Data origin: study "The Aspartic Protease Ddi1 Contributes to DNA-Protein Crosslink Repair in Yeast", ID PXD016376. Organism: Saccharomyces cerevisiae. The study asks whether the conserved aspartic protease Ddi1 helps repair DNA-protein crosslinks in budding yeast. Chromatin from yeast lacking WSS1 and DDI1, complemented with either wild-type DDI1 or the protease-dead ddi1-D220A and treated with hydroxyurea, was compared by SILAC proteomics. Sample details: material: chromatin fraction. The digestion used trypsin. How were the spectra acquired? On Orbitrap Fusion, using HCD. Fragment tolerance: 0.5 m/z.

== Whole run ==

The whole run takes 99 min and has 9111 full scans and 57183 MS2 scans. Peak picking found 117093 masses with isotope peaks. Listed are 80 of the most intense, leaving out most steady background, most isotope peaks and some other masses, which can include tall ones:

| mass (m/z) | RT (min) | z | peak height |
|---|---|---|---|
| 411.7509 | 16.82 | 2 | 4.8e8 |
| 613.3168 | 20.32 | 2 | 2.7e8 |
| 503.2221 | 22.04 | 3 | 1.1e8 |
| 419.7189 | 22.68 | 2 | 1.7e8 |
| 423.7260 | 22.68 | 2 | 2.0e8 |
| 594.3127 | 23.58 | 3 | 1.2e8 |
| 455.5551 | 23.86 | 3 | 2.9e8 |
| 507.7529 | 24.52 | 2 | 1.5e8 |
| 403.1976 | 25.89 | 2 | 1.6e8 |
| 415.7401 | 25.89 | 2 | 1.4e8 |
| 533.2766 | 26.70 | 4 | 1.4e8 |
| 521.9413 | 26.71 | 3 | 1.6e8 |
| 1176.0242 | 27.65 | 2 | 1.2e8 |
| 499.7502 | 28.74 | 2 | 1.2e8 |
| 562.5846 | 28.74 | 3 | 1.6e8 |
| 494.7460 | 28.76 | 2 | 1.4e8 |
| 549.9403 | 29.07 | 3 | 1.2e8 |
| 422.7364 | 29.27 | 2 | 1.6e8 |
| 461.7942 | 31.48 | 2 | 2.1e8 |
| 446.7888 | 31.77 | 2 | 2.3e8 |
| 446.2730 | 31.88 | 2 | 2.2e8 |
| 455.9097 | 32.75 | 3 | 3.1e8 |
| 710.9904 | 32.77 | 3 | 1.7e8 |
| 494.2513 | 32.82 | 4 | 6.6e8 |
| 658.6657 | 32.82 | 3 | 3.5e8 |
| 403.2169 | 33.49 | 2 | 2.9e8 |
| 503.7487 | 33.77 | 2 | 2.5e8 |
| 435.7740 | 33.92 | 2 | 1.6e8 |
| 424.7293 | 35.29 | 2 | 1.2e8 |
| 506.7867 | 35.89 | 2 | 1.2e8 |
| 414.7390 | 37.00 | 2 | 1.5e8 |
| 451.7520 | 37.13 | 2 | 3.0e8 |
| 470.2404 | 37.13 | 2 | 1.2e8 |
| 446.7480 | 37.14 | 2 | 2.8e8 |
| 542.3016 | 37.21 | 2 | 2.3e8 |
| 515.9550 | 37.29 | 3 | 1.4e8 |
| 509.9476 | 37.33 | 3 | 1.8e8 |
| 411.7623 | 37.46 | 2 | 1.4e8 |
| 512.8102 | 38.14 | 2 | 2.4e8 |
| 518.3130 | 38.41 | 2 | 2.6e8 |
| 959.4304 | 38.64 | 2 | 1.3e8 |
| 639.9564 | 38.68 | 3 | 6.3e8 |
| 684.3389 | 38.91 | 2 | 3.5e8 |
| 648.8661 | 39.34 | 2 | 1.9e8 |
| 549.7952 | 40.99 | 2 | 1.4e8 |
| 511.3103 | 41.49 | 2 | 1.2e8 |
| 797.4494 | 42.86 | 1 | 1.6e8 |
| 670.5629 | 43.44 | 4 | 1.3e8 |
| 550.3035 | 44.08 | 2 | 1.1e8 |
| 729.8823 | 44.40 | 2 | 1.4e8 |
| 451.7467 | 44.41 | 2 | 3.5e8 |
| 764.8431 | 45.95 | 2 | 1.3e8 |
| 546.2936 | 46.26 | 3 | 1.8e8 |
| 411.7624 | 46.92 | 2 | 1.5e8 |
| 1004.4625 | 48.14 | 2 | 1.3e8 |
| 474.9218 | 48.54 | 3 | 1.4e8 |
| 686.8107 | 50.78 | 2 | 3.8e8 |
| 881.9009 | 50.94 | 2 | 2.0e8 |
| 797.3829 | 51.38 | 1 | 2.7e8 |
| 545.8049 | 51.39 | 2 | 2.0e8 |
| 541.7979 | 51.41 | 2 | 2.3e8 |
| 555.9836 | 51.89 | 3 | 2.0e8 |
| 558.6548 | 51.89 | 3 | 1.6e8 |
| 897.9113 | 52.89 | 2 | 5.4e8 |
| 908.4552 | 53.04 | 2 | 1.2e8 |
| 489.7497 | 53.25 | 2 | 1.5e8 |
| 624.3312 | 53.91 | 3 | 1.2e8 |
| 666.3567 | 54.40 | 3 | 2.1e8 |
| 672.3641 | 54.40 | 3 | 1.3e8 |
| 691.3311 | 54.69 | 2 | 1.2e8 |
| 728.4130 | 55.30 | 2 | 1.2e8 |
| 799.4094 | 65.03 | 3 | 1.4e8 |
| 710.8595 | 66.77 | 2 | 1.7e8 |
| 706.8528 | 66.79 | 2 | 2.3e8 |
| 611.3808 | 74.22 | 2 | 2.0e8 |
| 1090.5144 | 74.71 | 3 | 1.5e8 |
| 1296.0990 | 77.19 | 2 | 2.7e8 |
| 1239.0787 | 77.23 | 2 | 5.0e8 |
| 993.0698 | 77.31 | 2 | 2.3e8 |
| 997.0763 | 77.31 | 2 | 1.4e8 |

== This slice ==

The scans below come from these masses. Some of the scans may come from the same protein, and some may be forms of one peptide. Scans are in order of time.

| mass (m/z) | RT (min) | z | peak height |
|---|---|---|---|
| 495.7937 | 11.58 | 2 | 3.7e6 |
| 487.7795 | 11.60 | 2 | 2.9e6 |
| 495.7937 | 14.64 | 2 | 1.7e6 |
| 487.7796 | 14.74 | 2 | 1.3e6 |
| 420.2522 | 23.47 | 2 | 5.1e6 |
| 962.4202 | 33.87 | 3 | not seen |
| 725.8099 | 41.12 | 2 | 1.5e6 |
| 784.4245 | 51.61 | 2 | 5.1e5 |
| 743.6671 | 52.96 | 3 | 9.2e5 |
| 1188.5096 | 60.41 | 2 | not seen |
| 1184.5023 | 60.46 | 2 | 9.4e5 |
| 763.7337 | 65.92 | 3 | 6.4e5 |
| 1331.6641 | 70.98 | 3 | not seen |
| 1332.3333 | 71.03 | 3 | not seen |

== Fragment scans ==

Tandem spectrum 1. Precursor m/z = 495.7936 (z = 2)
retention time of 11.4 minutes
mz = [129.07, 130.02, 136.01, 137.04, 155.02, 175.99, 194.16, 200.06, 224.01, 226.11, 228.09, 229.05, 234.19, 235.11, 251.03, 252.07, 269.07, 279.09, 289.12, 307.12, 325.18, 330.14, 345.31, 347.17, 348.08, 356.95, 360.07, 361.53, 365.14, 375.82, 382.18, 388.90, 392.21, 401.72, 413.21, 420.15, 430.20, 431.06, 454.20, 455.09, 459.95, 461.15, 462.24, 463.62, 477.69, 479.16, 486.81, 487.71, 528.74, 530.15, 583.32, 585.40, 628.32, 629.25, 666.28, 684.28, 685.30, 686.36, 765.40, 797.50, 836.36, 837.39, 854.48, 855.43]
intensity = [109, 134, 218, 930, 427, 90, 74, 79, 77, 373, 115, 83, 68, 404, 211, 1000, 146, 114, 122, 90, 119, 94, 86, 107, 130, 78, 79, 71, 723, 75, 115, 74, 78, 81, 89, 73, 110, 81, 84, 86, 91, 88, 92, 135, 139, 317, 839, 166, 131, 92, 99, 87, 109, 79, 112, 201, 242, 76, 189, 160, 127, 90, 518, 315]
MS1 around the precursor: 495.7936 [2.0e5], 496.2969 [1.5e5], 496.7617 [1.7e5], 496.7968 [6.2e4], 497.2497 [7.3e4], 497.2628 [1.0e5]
Call: K(+8)GITEEVAK(+8)
Certainty: high, 99%
Protein: Large ribosomal subunit protein eL24A (RPL24A, P04449) (or a close relative)
Peak labels: {"137.04": "y(1)-H2O", "155.02": "y(1)", "175.99": "b(2)-H2O", "194.16": "b(2)", "226.11": "y(2)", "279.09": "a(3)", "289.12": "b(3)-H2O", "307.12": "b(3)", "325.18": "y(3)", "454.20": "y(4)", "486.81": "precursor-H2O++", "583.32": "y(5)", "666.28": "b(6)", "684.28": "y(6)", "765.40": "b(7)", "797.50": "y(7)", "836.36": "b(8)", "854.48": "y(8)", "855.43": "y(8) iso1"}

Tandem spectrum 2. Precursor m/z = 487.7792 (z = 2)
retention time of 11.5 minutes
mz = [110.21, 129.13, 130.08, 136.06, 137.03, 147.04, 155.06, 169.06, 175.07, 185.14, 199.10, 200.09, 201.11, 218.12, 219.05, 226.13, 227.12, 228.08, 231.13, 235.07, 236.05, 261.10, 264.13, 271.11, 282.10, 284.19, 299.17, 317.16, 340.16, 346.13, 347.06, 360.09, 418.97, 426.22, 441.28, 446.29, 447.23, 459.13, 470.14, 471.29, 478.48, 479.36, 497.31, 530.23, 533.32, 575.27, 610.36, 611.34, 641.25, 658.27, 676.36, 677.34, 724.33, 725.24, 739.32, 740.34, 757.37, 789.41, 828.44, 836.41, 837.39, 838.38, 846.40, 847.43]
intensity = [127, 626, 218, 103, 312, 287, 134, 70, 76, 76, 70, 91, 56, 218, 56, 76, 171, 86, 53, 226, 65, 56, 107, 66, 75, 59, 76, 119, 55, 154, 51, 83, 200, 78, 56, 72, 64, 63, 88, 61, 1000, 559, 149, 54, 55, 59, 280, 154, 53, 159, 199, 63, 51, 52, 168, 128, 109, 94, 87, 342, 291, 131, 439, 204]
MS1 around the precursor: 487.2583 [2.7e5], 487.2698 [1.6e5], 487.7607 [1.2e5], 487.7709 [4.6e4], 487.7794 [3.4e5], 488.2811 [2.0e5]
Call: KGITEEVAK
Certainty: high, 99%
Protein: Large ribosomal subunit protein eL24A (RPL24A, P04449) (or a close relative)
Peak labels: {"129.13": "y(1)-H2O", "147.04": "y(1)", "169.06": "b(2)-NH3", "200.09": "y(2)-H2O", "218.12": "y(2)", "271.11": "a(3)", "282.10": "b(3)-NH3", "317.16": "y(3)", "446.29": "y(4)", "478.48": "precursor-H2O++", "575.27": "y(5)", "641.25": "b(6)-NH3", "658.27": "b(6)", "676.36": "y(6)", "677.34": "y(6) iso1", "739.32": "b(7)-H2O", "757.37": "b(7)", "789.41": "y(7)", "828.44": "b(8)", "846.40": "y(8)", "847.43": "y(8) iso1"}

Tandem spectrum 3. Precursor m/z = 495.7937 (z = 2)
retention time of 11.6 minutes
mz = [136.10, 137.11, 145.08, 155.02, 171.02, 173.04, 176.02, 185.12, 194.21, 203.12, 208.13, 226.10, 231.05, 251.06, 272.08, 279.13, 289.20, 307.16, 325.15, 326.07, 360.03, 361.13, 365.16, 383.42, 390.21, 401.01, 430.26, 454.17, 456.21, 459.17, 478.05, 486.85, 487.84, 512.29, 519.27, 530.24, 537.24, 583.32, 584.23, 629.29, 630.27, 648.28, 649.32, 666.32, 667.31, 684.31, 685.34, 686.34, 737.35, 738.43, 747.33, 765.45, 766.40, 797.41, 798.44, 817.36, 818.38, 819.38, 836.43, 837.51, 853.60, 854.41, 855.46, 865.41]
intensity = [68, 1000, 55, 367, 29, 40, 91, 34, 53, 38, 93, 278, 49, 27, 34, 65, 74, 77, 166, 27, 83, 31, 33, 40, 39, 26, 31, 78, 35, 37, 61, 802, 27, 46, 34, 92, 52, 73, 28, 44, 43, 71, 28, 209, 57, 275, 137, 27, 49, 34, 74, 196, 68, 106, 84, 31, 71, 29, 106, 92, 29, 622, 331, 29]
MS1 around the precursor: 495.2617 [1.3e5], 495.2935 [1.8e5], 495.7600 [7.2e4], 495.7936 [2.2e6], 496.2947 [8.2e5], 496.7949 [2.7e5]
Same precursor as scan 1 and at about the same time. Shared peaks include scan 1's y(1), y(2), y(3), y(4), y(5), y(6), y(7) and y(8).
Call: K(+8)GITEEVAK(+8)
Certainty: high, 99%
Protein: Large ribosomal subunit protein eL24A (RPL24A, P04449) (or a close relative)
Peak labels: {"137.11": "y(1)-H2O", "155.02": "y(1)", "176.02": "b(2)-H2O", "194.21": "b(2)", "208.13": "y(2)-H2O", "226.10": "y(2)", "279.13": "a(3)", "289.20": "b(3)-H2O", "325.15": "y(3)", "390.21": "b(4)-H2O", "454.17": "y(4)", "486.85": "precursor-H2O++", "519.27": "b(5)-H2O", "537.24": "b(5)", "583.32": "y(5)", "584.23": "y(5) iso1", "648.28": "b(6)-H2O", "666.32": "b(6)", "684.31": "y(6)", "685.34": "y(6) iso1", "737.35": "a(7)", "747.33": "b(7)-H2O", "765.45": "b(7)", "766.40": "b(7) iso1", "797.41": "y(7)", "818.38": "b(8)-H2O", "836.43": "b(8)", "854.41": "y(8)", "855.46": "y(8) iso1"}

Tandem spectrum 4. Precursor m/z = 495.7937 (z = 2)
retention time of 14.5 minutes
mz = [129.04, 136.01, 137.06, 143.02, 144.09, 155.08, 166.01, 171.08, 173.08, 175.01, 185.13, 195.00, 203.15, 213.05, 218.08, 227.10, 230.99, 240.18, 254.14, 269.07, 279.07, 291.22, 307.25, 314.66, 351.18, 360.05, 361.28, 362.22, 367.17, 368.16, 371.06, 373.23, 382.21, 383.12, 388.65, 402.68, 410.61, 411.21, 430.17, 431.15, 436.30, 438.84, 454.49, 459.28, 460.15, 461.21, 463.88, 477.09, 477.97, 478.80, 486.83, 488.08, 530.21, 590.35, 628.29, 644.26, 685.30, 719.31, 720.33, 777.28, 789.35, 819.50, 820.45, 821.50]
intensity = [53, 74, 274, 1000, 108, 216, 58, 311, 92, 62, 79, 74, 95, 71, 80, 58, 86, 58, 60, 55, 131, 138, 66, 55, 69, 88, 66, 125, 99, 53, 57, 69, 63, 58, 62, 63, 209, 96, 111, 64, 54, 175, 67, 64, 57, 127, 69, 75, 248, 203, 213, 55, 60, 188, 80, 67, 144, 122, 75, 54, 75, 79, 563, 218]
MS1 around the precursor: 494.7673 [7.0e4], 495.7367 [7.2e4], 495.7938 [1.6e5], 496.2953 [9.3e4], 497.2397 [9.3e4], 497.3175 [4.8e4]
Call: GITEEVAK(+8)K(+8)
Certainty: high, 99%
Protein: Large ribosomal subunit protein eL24A (RPL24A, P04449) (or a close relative)
Peak labels: {"137.06": "y(1)-H2O", "143.02": "a(2)", "155.08": "y(1)", "171.08": "b(2)", "254.14": "b(3)-H2O", "291.22": "y(2)", "362.22": "y(3)", "410.61": "y(7)++", "461.21": "y(4)", "486.83": "precursor-H2O++", "530.21": "b(5)", "590.35": "y(5)", "719.31": "y(6)", "820.45": "y(7)", "821.50": "y(7) iso1"}

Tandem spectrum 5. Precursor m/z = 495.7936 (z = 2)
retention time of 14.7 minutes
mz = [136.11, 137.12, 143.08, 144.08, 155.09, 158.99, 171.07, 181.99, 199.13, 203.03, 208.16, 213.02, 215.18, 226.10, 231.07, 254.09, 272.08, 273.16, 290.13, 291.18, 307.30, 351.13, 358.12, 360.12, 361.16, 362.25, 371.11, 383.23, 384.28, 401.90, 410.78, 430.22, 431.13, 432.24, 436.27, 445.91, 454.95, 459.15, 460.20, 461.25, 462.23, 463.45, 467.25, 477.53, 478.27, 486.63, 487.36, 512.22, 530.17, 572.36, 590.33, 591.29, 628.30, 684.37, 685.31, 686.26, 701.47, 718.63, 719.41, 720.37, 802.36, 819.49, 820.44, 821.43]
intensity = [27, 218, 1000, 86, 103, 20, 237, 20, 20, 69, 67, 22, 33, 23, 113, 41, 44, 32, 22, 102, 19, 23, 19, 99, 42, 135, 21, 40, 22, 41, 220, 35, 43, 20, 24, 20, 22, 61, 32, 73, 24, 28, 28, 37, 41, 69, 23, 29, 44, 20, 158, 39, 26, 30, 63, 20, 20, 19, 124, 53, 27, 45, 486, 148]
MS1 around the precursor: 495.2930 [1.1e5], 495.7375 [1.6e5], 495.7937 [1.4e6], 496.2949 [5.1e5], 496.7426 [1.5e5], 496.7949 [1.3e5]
The same precursor as scan 4 and at about the same time. The peaks in common include that scan's y(1), y(2), y(3), y(4), y(5), y(6), y(7) and y(7)++.
Call: GITEEVAK(+8)K(+8)
Certainty: high, 99%
Protein: Large ribosomal subunit protein eL24A (RPL24A, P04449) (or a close relative)
Peak labels: {"137.12": "y(1)-H2O", "143.08": "a(2)", "155.09": "y(1)", "171.07": "b(2)", "231.07": "y(4)++", "254.09": "b(3)-H2O", "272.08": "b(3)", "291.18": "y(2)", "360.12": "y(6)++", "362.25": "y(3)", "383.23": "b(4)-H2O", "410.78": "y(7)++", "461.25": "y(4)", "462.23": "y(4) iso1", "467.25": "y(8)++", "512.22": "b(5)-H2O", "530.17": "b(5)", "572.36": "y(5)-H2O", "590.33": "y(5)", "591.29": "y(5) iso1", "701.47": "y(6)-H2O", "719.41": "y(6)", "720.37": "y(6) iso1", "802.36": "y(7)-H2O", "819.49": "b(8)-NH3", "820.44": "y(7)", "821.43": "y(7) iso1"}

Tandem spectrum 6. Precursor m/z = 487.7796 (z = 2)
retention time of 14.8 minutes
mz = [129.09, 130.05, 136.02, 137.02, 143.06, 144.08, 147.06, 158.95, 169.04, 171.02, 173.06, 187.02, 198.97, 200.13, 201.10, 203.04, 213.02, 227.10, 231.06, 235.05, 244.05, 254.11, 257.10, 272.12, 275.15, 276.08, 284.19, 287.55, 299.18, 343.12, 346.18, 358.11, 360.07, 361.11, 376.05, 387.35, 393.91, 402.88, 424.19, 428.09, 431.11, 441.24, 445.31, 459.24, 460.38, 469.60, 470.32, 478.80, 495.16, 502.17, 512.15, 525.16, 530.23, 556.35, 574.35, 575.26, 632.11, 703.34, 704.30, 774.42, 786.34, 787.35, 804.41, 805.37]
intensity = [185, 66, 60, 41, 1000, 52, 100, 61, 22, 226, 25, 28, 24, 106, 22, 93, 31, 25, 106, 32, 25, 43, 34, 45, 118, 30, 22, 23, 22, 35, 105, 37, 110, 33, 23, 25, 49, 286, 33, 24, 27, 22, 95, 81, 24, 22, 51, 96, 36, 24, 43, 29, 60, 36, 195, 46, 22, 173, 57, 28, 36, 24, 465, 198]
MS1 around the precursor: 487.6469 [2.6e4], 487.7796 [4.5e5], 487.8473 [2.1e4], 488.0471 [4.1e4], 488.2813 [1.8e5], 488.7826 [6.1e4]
Relative to scan 5, the neutral mass is about 16.03 Da lighter. The peaks in common include scan 5's b(2), b(3) and b(5). Moved by the same mass: scan 5's y(2) to 275.15, y(3) to 346.18, y(4) to 445.31, y(5) to 574.35, y(6) to 703.34.
Call: GITEEVAKK
Certainty: high, 99%
Protein: Large ribosomal subunit protein eL24A (RPL24A, P04449) (or a close relative)
Peak labels: {"129.09": "y(1)-H2O", "143.06": "a(2)", "147.06": "y(1)", "171.02": "b(2)", "244.05": "a(3)", "254.11": "b(3)-H2O", "272.12": "b(3)", "275.15": "y(2)", "346.18": "y(3)", "402.88": "y(7)++", "445.31": "y(4)", "459.24": "y(8)++", "478.80": "precursor-H2O++", "502.17": "a(5)", "512.15": "b(5)-H2O", "530.23": "b(5)", "556.35": "y(5)-H2O", "574.35": "y(5)", "575.26": "y(5) iso1", "703.34": "y(6)", "704.30": "y(6) iso1", "786.34": "y(7)-H2O", "804.41": "y(7)", "805.37": "y(7) iso1"}

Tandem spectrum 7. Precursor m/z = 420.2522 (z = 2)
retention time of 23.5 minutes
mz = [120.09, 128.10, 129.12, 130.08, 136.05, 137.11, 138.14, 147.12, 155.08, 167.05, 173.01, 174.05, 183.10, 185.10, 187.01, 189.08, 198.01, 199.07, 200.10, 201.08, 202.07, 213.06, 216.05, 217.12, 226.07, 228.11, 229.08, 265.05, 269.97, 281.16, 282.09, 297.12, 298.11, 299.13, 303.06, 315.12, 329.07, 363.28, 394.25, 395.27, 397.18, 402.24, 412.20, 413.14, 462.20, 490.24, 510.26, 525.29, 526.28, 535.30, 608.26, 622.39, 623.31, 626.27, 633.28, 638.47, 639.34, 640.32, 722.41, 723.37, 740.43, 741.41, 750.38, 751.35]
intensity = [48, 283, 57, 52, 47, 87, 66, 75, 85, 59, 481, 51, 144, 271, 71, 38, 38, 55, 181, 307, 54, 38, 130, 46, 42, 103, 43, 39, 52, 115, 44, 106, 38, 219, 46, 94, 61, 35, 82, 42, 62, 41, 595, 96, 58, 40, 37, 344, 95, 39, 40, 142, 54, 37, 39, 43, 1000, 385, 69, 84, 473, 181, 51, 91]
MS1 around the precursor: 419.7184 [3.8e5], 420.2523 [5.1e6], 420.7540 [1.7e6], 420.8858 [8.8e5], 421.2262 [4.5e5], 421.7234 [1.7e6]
Call: VTNIINR(+10)
Certainty: high, 99%
Protein: Transposon Ty1-OL Gag-Pol polyprotein (TY1B-OL, Q12273) (or a close relative)
Peak labels: {"167.05": "y(1)-H2O", "173.01": "a(2)", "183.10": "b(2)-H2O", "185.10": "y(1)", "201.08": "b(2)", "281.16": "y(2)-H2O", "297.12": "b(3)-H2O", "299.13": "y(2)", "315.12": "b(3)", "394.25": "y(3)-H2O", "412.20": "y(3)", "413.14": "y(3) iso1", "525.29": "y(4)", "526.28": "y(4) iso1", "622.39": "y(5)-NH3", "623.31": "y(5)-NH3 iso1", "639.34": "y(5)", "640.32": "y(5) iso1", "722.41": "y(6)-H2O", "723.37": "y(6)-NH3", "740.43": "y(6)", "741.41": "y(6) iso1"}

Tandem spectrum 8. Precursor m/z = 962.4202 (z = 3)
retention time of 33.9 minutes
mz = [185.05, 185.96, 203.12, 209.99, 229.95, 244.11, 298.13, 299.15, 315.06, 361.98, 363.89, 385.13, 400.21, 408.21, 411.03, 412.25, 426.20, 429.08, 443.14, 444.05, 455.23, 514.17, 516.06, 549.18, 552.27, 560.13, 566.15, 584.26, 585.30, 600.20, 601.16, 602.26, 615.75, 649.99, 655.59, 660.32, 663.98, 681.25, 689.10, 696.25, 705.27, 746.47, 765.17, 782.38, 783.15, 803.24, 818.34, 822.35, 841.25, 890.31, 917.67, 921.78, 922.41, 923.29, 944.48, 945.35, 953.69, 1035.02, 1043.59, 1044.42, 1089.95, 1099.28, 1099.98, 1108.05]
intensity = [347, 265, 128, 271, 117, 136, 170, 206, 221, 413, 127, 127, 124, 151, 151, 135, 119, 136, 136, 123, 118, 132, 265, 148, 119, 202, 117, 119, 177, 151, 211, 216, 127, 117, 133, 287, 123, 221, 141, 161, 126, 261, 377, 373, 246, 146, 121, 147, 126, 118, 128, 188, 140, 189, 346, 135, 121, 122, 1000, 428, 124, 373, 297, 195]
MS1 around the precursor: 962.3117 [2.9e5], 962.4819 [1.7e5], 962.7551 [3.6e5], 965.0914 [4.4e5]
Call: ANEQASAQPTDEHTSPDISIEDC(cam)NGAK
Certainty: fairly high, 90%
Protein: Chaotic nuclear migration protein 67 (CNM67, P53865)
Peak labels: {"298.13": "b(3)-NH3", "315.06": "b(3)", "443.14": "b(4)", "514.17": "b(5)", "549.18": "y(5)", "584.26": "b(6)-NH3", "601.16": "b(6)", "782.38": "b(8)-H2O", "822.35": "y(15)++", "890.31": "b(17)++", "944.48": "y(17)++", "1043.59": "y(19)++"}

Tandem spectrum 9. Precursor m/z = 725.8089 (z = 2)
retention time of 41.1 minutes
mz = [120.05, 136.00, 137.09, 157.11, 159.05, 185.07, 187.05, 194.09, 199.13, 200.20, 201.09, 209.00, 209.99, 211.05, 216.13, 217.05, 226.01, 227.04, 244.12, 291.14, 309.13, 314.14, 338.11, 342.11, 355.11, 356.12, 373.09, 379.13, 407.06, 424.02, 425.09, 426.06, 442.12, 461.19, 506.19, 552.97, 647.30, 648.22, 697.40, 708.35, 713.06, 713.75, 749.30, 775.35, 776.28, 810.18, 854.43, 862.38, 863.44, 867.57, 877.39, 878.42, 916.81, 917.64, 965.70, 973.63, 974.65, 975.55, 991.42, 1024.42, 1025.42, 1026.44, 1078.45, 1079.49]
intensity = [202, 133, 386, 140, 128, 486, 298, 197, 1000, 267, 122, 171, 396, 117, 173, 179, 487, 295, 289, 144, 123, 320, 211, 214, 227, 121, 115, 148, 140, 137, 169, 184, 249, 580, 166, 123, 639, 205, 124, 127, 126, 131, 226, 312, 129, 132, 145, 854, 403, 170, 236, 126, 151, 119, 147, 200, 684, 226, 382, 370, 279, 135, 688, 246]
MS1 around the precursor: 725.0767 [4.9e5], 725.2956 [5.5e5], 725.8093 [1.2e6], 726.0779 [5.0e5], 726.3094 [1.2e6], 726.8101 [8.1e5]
Call: ENESESQWFER(+10)
Certainty: high, 99%
Protein: Protein phosphatase 2C homolog 3 (PTC3, P34221)
Peak labels: {"120.05": "Imm-F", "159.05": "Imm-W", "185.07": "y(1)", "216.13": "a(2)", "226.01": "b(2)-H2O", "244.12": "b(2)", "314.14": "y(2)", "355.11": "b(3)-H2O", "373.09": "b(3)", "442.12": "b(4)-H2O", "461.19": "y(3)", "647.30": "y(4)", "648.22": "y(4) iso1", "775.35": "y(5)", "776.28": "y(5) iso1", "862.38": "y(6)", "863.44": "y(6) iso1", "991.42": "y(7)", "1078.45": "y(8)", "1079.49": "y(8) iso1"}

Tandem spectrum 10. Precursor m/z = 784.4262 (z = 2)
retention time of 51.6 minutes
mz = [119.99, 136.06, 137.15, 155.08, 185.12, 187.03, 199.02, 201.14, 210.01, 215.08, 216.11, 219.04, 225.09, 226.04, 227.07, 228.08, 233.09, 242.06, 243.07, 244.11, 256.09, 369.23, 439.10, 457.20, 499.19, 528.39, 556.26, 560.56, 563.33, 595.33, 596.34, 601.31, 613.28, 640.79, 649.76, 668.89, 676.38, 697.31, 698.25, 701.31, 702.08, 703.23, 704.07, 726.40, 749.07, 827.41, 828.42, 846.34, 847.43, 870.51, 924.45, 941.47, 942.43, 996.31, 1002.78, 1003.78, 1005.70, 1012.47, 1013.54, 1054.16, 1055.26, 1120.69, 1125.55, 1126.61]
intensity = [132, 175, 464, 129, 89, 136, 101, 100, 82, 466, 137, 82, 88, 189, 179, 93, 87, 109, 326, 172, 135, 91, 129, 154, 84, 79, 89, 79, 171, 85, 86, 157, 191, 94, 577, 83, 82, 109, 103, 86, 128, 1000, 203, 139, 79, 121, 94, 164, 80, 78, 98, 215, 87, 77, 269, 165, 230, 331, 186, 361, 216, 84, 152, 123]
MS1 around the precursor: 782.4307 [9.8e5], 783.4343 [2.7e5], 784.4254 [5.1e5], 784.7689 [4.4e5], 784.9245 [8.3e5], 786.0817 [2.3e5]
Call: ELVDVANTIGNSSLK(+8)
Certainty: high, 99%
Protein: ATP-dependent RNA helicase DOB1 (MTR4, P47047)
Peak labels: {"137.15": "y(1)-H2O", "155.08": "y(1)", "215.08": "a(2)", "225.09": "b(2)-H2O", "243.07": "b(2)", "439.10": "b(4)-H2O", "457.20": "b(4)", "528.39": "a(5)", "556.26": "b(5) or y(5)", "613.28": "y(6)", "726.40": "y(7)", "827.41": "y(8)", "924.45": "y(9)-NH3", "941.47": "y(9)", "942.43": "y(9) iso1", "1012.47": "y(10)", "1013.54": "y(10) iso1"}

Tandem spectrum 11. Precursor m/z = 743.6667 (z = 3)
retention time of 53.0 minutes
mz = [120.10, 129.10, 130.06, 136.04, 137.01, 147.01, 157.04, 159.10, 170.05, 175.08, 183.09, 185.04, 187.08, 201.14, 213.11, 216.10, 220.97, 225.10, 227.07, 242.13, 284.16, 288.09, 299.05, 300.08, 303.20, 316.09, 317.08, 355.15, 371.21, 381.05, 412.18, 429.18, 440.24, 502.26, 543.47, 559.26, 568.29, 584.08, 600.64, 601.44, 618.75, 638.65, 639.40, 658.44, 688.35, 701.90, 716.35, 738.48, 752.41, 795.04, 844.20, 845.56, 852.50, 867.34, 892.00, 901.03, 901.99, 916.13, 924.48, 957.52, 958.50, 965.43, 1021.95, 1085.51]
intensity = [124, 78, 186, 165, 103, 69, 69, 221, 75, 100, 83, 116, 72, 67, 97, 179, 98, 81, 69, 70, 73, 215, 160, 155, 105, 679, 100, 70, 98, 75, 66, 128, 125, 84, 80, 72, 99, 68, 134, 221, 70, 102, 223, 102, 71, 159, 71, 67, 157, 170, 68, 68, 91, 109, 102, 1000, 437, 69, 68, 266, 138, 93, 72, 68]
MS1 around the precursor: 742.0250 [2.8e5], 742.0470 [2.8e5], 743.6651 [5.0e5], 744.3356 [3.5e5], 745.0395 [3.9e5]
Call: WELPDSVSDDSMDLAQHQR
Certainty: high, 99%
Protein: Protein phosphatase 2C homolog 1 (PTC1, P35182)
Peak labels: {"157.04": "y(1)-H2O", "159.10": "Imm-W", "175.08": "y(1)", "288.09": "a(2)", "303.20": "y(2)", "316.09": "b(2)", "429.18": "b(3)", "440.24": "y(3)", "543.47": "y(9)++", "568.29": "y(4)", "638.65": "y(17)+++", "639.40": "y(5)", "658.44": "y(11)++", "701.90": "y(12)++", "752.41": "y(6)", "795.04": "y(14)++", "852.50": "y(15)++", "867.34": "y(7)", "892.00": "y(16)-H2O++", "901.03": "y(16)++", "957.52": "y(17)++", "1021.95": "y(18)++", "1085.51": "y(9)"}

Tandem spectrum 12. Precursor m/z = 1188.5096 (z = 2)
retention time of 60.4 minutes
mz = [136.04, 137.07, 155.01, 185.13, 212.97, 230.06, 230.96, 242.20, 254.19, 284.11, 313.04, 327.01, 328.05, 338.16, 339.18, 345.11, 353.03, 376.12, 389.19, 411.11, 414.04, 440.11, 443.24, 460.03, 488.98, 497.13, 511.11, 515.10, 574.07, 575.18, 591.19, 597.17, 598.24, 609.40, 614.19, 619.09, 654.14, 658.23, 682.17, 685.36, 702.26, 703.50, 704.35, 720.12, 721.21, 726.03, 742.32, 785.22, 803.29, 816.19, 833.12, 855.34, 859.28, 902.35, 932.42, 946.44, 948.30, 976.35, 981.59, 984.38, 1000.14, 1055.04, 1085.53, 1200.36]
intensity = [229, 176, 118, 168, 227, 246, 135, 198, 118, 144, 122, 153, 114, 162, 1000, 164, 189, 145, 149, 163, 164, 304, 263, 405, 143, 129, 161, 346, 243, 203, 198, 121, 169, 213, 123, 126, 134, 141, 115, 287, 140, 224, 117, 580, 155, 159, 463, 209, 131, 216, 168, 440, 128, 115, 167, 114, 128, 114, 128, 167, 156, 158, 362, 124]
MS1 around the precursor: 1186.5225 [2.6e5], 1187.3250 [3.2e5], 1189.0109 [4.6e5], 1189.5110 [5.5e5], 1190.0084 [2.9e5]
Call: DNDDMEIDDLDTELGSSATPSK(+8)
Certainty: high, 99%
Protein: Protein phosphatase 2C homolog 3 (PTC3, P34221)
Peak labels: {"155.01": "y(1)", "212.97": "b(2)-NH3", "230.06": "b(2)", "242.20": "y(2)", "327.01": "b(3)-H2O", "339.18": "y(3)", "345.11": "b(3)", "440.11": "y(4)", "460.03": "b(4)", "511.11": "y(5)", "574.07": "b(5)-NH3", "591.19": "b(5)", "598.24": "y(6)", "685.36": "y(7)", "720.12": "b(6)", "721.21": "b(6) iso1", "742.32": "y(8)", "816.19": "b(7)-NH3", "833.12": "b(7)", "855.34": "y(9)", "948.30": "b(8)", "984.38": "y(10)", "1085.53": "y(11)"}

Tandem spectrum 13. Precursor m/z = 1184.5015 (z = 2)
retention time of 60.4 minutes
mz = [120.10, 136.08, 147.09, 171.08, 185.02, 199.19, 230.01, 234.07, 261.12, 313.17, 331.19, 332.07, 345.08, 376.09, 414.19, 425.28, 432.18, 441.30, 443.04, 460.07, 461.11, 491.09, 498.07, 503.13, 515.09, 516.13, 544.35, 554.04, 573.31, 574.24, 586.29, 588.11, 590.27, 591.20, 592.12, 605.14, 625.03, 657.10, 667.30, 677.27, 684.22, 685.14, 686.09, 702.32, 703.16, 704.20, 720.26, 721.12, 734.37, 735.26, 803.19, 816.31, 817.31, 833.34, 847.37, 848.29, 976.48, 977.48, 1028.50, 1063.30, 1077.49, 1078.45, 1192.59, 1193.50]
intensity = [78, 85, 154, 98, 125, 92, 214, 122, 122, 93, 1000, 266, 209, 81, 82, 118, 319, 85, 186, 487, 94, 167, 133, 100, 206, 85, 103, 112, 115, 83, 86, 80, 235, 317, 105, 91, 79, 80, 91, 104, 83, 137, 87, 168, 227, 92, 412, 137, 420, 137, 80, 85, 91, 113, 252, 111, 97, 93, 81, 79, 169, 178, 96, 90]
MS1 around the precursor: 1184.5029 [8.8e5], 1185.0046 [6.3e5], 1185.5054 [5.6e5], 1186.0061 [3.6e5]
Compared with scan 12, this peptide measures about 8.02 Da lighter. The peaks in common include scan 12's b(2), b(3), b(4), b(5), b(6) and b(7). Shifted by that mass: that scan's y(1) to 147.09, y(2) to 234.07, y(3) to 331.19, y(4) to 432.18, y(5) to 503.13.
Call: DNDDMEIDDLDTELGSSATPSK
Certainty: high, 99%
Protein: Protein phosphatase 2C homolog 3 (PTC3, P34221)
Peak labels: {"147.09": "y(1)", "230.01": "b(2)", "234.07": "y(2)", "313.17": "y(3)-H2O", "331.19": "y(3)", "345.08": "b(3)", "414.19": "y(4)-H2O", "432.18": "y(4)", "443.04": "b(4)-NH3", "460.07": "b(4)", "461.11": "b(4) iso1", "503.13": "y(5)", "590.27": "y(6)", "591.20": "b(5)", "592.12": "b(5) iso1", "677.27": "y(7)", "703.16": "b(6)-NH3", "704.20": "b(6)-NH3 iso1", "720.26": "b(6)", "721.12": "b(6) iso1", "734.37": "y(8)", "735.26": "y(8) iso1", "816.31": "b(7)-NH3", "833.34": "b(7)", "847.37": "y(9)", "848.29": "y(9) iso1", "976.48": "y(10)", "1063.30": "b(9)", "1077.49": "y(11)", "1192.59": "y(12)", "1193.50": "y(12) iso1"}

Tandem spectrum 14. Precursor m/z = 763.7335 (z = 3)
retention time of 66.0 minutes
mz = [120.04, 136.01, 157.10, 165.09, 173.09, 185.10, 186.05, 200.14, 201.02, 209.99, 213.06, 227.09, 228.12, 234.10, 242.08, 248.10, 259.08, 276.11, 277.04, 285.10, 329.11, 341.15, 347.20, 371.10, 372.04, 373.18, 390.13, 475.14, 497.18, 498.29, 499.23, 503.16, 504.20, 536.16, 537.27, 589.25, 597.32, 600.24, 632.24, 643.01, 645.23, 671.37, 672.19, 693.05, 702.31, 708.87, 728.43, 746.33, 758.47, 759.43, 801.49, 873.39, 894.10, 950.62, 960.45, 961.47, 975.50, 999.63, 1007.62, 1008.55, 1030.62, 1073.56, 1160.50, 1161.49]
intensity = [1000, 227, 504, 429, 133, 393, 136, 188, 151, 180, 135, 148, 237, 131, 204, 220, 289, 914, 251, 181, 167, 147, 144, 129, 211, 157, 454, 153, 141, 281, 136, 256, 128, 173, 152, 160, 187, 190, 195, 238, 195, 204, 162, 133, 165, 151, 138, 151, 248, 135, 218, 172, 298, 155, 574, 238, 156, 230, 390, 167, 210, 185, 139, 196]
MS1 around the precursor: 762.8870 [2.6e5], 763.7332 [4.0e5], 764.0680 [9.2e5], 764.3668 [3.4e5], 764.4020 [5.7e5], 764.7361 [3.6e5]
Call: FQNLGQAEQLSISDLFHITK
Certainty: high, 99%
Protein: GTPase-GDP dissociation stimulator BEM4 (BEM4, P39011)
Peak labels: {"120.04": "Imm-F", "248.10": "y(2)", "259.08": "b(2)-NH3", "276.11": "b(2)", "390.13": "b(3)", "498.29": "y(4)", "503.16": "b(4)", "645.23": "y(5)", "708.87": "b(13)++", "758.47": "y(6)", "801.49": "y(14)++", "873.39": "y(7)", "894.10": "y(16)++", "950.62": "y(17)++", "960.45": "y(8)", "961.47": "y(8) iso1", "1007.62": "y(18)++", "1073.56": "y(9)", "1160.50": "y(10)"}

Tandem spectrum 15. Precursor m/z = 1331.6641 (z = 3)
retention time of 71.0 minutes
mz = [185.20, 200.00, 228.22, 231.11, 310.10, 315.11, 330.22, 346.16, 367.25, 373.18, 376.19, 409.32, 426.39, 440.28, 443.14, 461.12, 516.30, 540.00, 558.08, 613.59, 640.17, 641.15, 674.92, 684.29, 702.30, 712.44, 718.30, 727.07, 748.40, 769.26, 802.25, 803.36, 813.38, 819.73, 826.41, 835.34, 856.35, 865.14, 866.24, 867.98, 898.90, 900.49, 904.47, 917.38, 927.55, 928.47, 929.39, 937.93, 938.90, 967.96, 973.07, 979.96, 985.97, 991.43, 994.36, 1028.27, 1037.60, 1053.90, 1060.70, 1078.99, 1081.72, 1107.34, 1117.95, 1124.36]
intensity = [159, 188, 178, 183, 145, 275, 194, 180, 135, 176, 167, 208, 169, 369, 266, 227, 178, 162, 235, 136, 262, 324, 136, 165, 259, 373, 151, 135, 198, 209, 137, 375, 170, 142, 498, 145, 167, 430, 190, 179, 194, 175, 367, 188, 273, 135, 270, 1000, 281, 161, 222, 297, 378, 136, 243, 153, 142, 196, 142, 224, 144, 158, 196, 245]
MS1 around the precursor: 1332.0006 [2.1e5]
Call: NILQSRPDISAEEC(cam)NFLMVEQIDSANLTTLQNTVK picked at isotope +1
Certainty: fairly high, 85%
Protein: Chaotic nuclear migration protein 67 (CNM67, P53865)
Peak labels: {"200.00": "a(2)", "228.22": "b(2) or y(2)-H2O", "231.11": "y(4)++", "443.14": "y(4)-H2O", "461.12": "y(4)", "684.29": "y(6)-H2O or a(6)", "702.30": "y(6)", "712.44": "b(6)", "803.36": "y(7)", "904.47": "y(8)", "937.93": "y(17)++ or b(16)++", "1037.60": "b(9)"}

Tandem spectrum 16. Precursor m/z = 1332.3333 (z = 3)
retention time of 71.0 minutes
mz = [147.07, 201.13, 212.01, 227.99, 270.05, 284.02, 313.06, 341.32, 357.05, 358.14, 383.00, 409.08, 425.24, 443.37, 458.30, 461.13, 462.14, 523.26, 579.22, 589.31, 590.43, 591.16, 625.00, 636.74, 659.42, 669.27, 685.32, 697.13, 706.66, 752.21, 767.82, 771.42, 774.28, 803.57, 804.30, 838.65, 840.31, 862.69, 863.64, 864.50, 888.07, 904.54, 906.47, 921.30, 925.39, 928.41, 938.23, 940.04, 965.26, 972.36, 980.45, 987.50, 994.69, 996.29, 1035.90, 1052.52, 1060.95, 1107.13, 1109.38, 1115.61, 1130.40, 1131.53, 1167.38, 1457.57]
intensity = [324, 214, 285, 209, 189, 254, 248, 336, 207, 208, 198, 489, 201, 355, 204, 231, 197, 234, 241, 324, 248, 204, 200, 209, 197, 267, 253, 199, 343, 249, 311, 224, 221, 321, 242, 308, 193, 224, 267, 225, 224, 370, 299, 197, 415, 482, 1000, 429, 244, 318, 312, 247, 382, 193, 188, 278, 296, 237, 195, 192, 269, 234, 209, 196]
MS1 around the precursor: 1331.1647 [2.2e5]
Call: NILQSRPDISAEEC(cam)NFLMVEQIDSANLTTLQNTVK picked at isotope +3
Certainty: fairly high, 90%
Protein: Chaotic nuclear migration protein 67 (CNM67, P53865)
Peak labels: {"147.07": "y(1)", "227.99": "b(2)", "341.32": "b(3)", "357.05": "b(6)++", "461.13": "y(4)", "589.31": "y(5)", "685.32": "y(6)-NH3", "803.57": "y(7)", "888.07": "y(16)++", "904.54": "y(8)", "906.47": "b(8)-H2O", "994.69": "b(17)++", "1109.38": "b(19)++"}

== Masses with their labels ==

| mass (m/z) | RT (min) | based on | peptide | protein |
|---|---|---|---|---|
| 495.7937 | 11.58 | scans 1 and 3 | K(+8)GITEEVAK(+8) | RPL24A (or a close relative) |
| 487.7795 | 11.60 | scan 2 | KGITEEVAK | RPL24A (or a close relative) |
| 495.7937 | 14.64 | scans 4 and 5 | GITEEVAK(+8)K(+8) | RPL24A (or a close relative) |
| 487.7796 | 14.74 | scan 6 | GITEEVAKK | RPL24A (or a close relative) |
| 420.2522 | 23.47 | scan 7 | VTNIINR(+10) | TY1B-OL (or a close relative) |
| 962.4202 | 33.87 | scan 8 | ANEQASAQPTDEHTSPDISIEDC(cam)NGAK | CNM67 |
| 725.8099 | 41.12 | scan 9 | ENESESQWFER(+10) | PTC3 |
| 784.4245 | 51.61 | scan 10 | ELVDVANTIGNSSLK(+8) | MTR4 |
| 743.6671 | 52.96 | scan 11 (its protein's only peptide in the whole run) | WELPDSVSDDSMDLAQHQR | PTC1 (rests on one peptide) |
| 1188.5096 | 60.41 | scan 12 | DNDDMEIDDLDTELGSSATPSK(+8) | PTC3 |
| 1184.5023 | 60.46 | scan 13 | DNDDMEIDDLDTELGSSATPSK | PTC3 |
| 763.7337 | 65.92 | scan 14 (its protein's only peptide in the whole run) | FQNLGQAEQLSISDLFHITK | BEM4 (rests on one peptide) |
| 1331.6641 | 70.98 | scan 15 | NILQSRPDISAEEC(cam)NFLMVEQIDSANLTTLQNTVK picked at isotope +1 | CNM67 |
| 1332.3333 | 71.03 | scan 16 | NILQSRPDISAEEC(cam)NFLMVEQIDSANLTTLQNTVK picked at isotope +3 | CNM67 |

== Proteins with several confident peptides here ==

- Scans 1, 2, 3, 4, 5 and 6: 2 peptides of Large ribosomal subunit protein eL24A (RPL24A, P04449). These scans cover residues 61-70 of its 155 residues. Each could also come from a close relative.
- Scans 8, 15 and 16: 2 peptides of Chaotic nuclear migration protein 67 (CNM67, P53865). These scans cover residues 133-159 and 457-491 of its 581 residues.
- Scans 9, 12 and 13: 2 peptides of Protein phosphatase 2C homolog 3 (PTC3, P34221). These scans cover residues 296-306 and 355-376 of its 468 residues.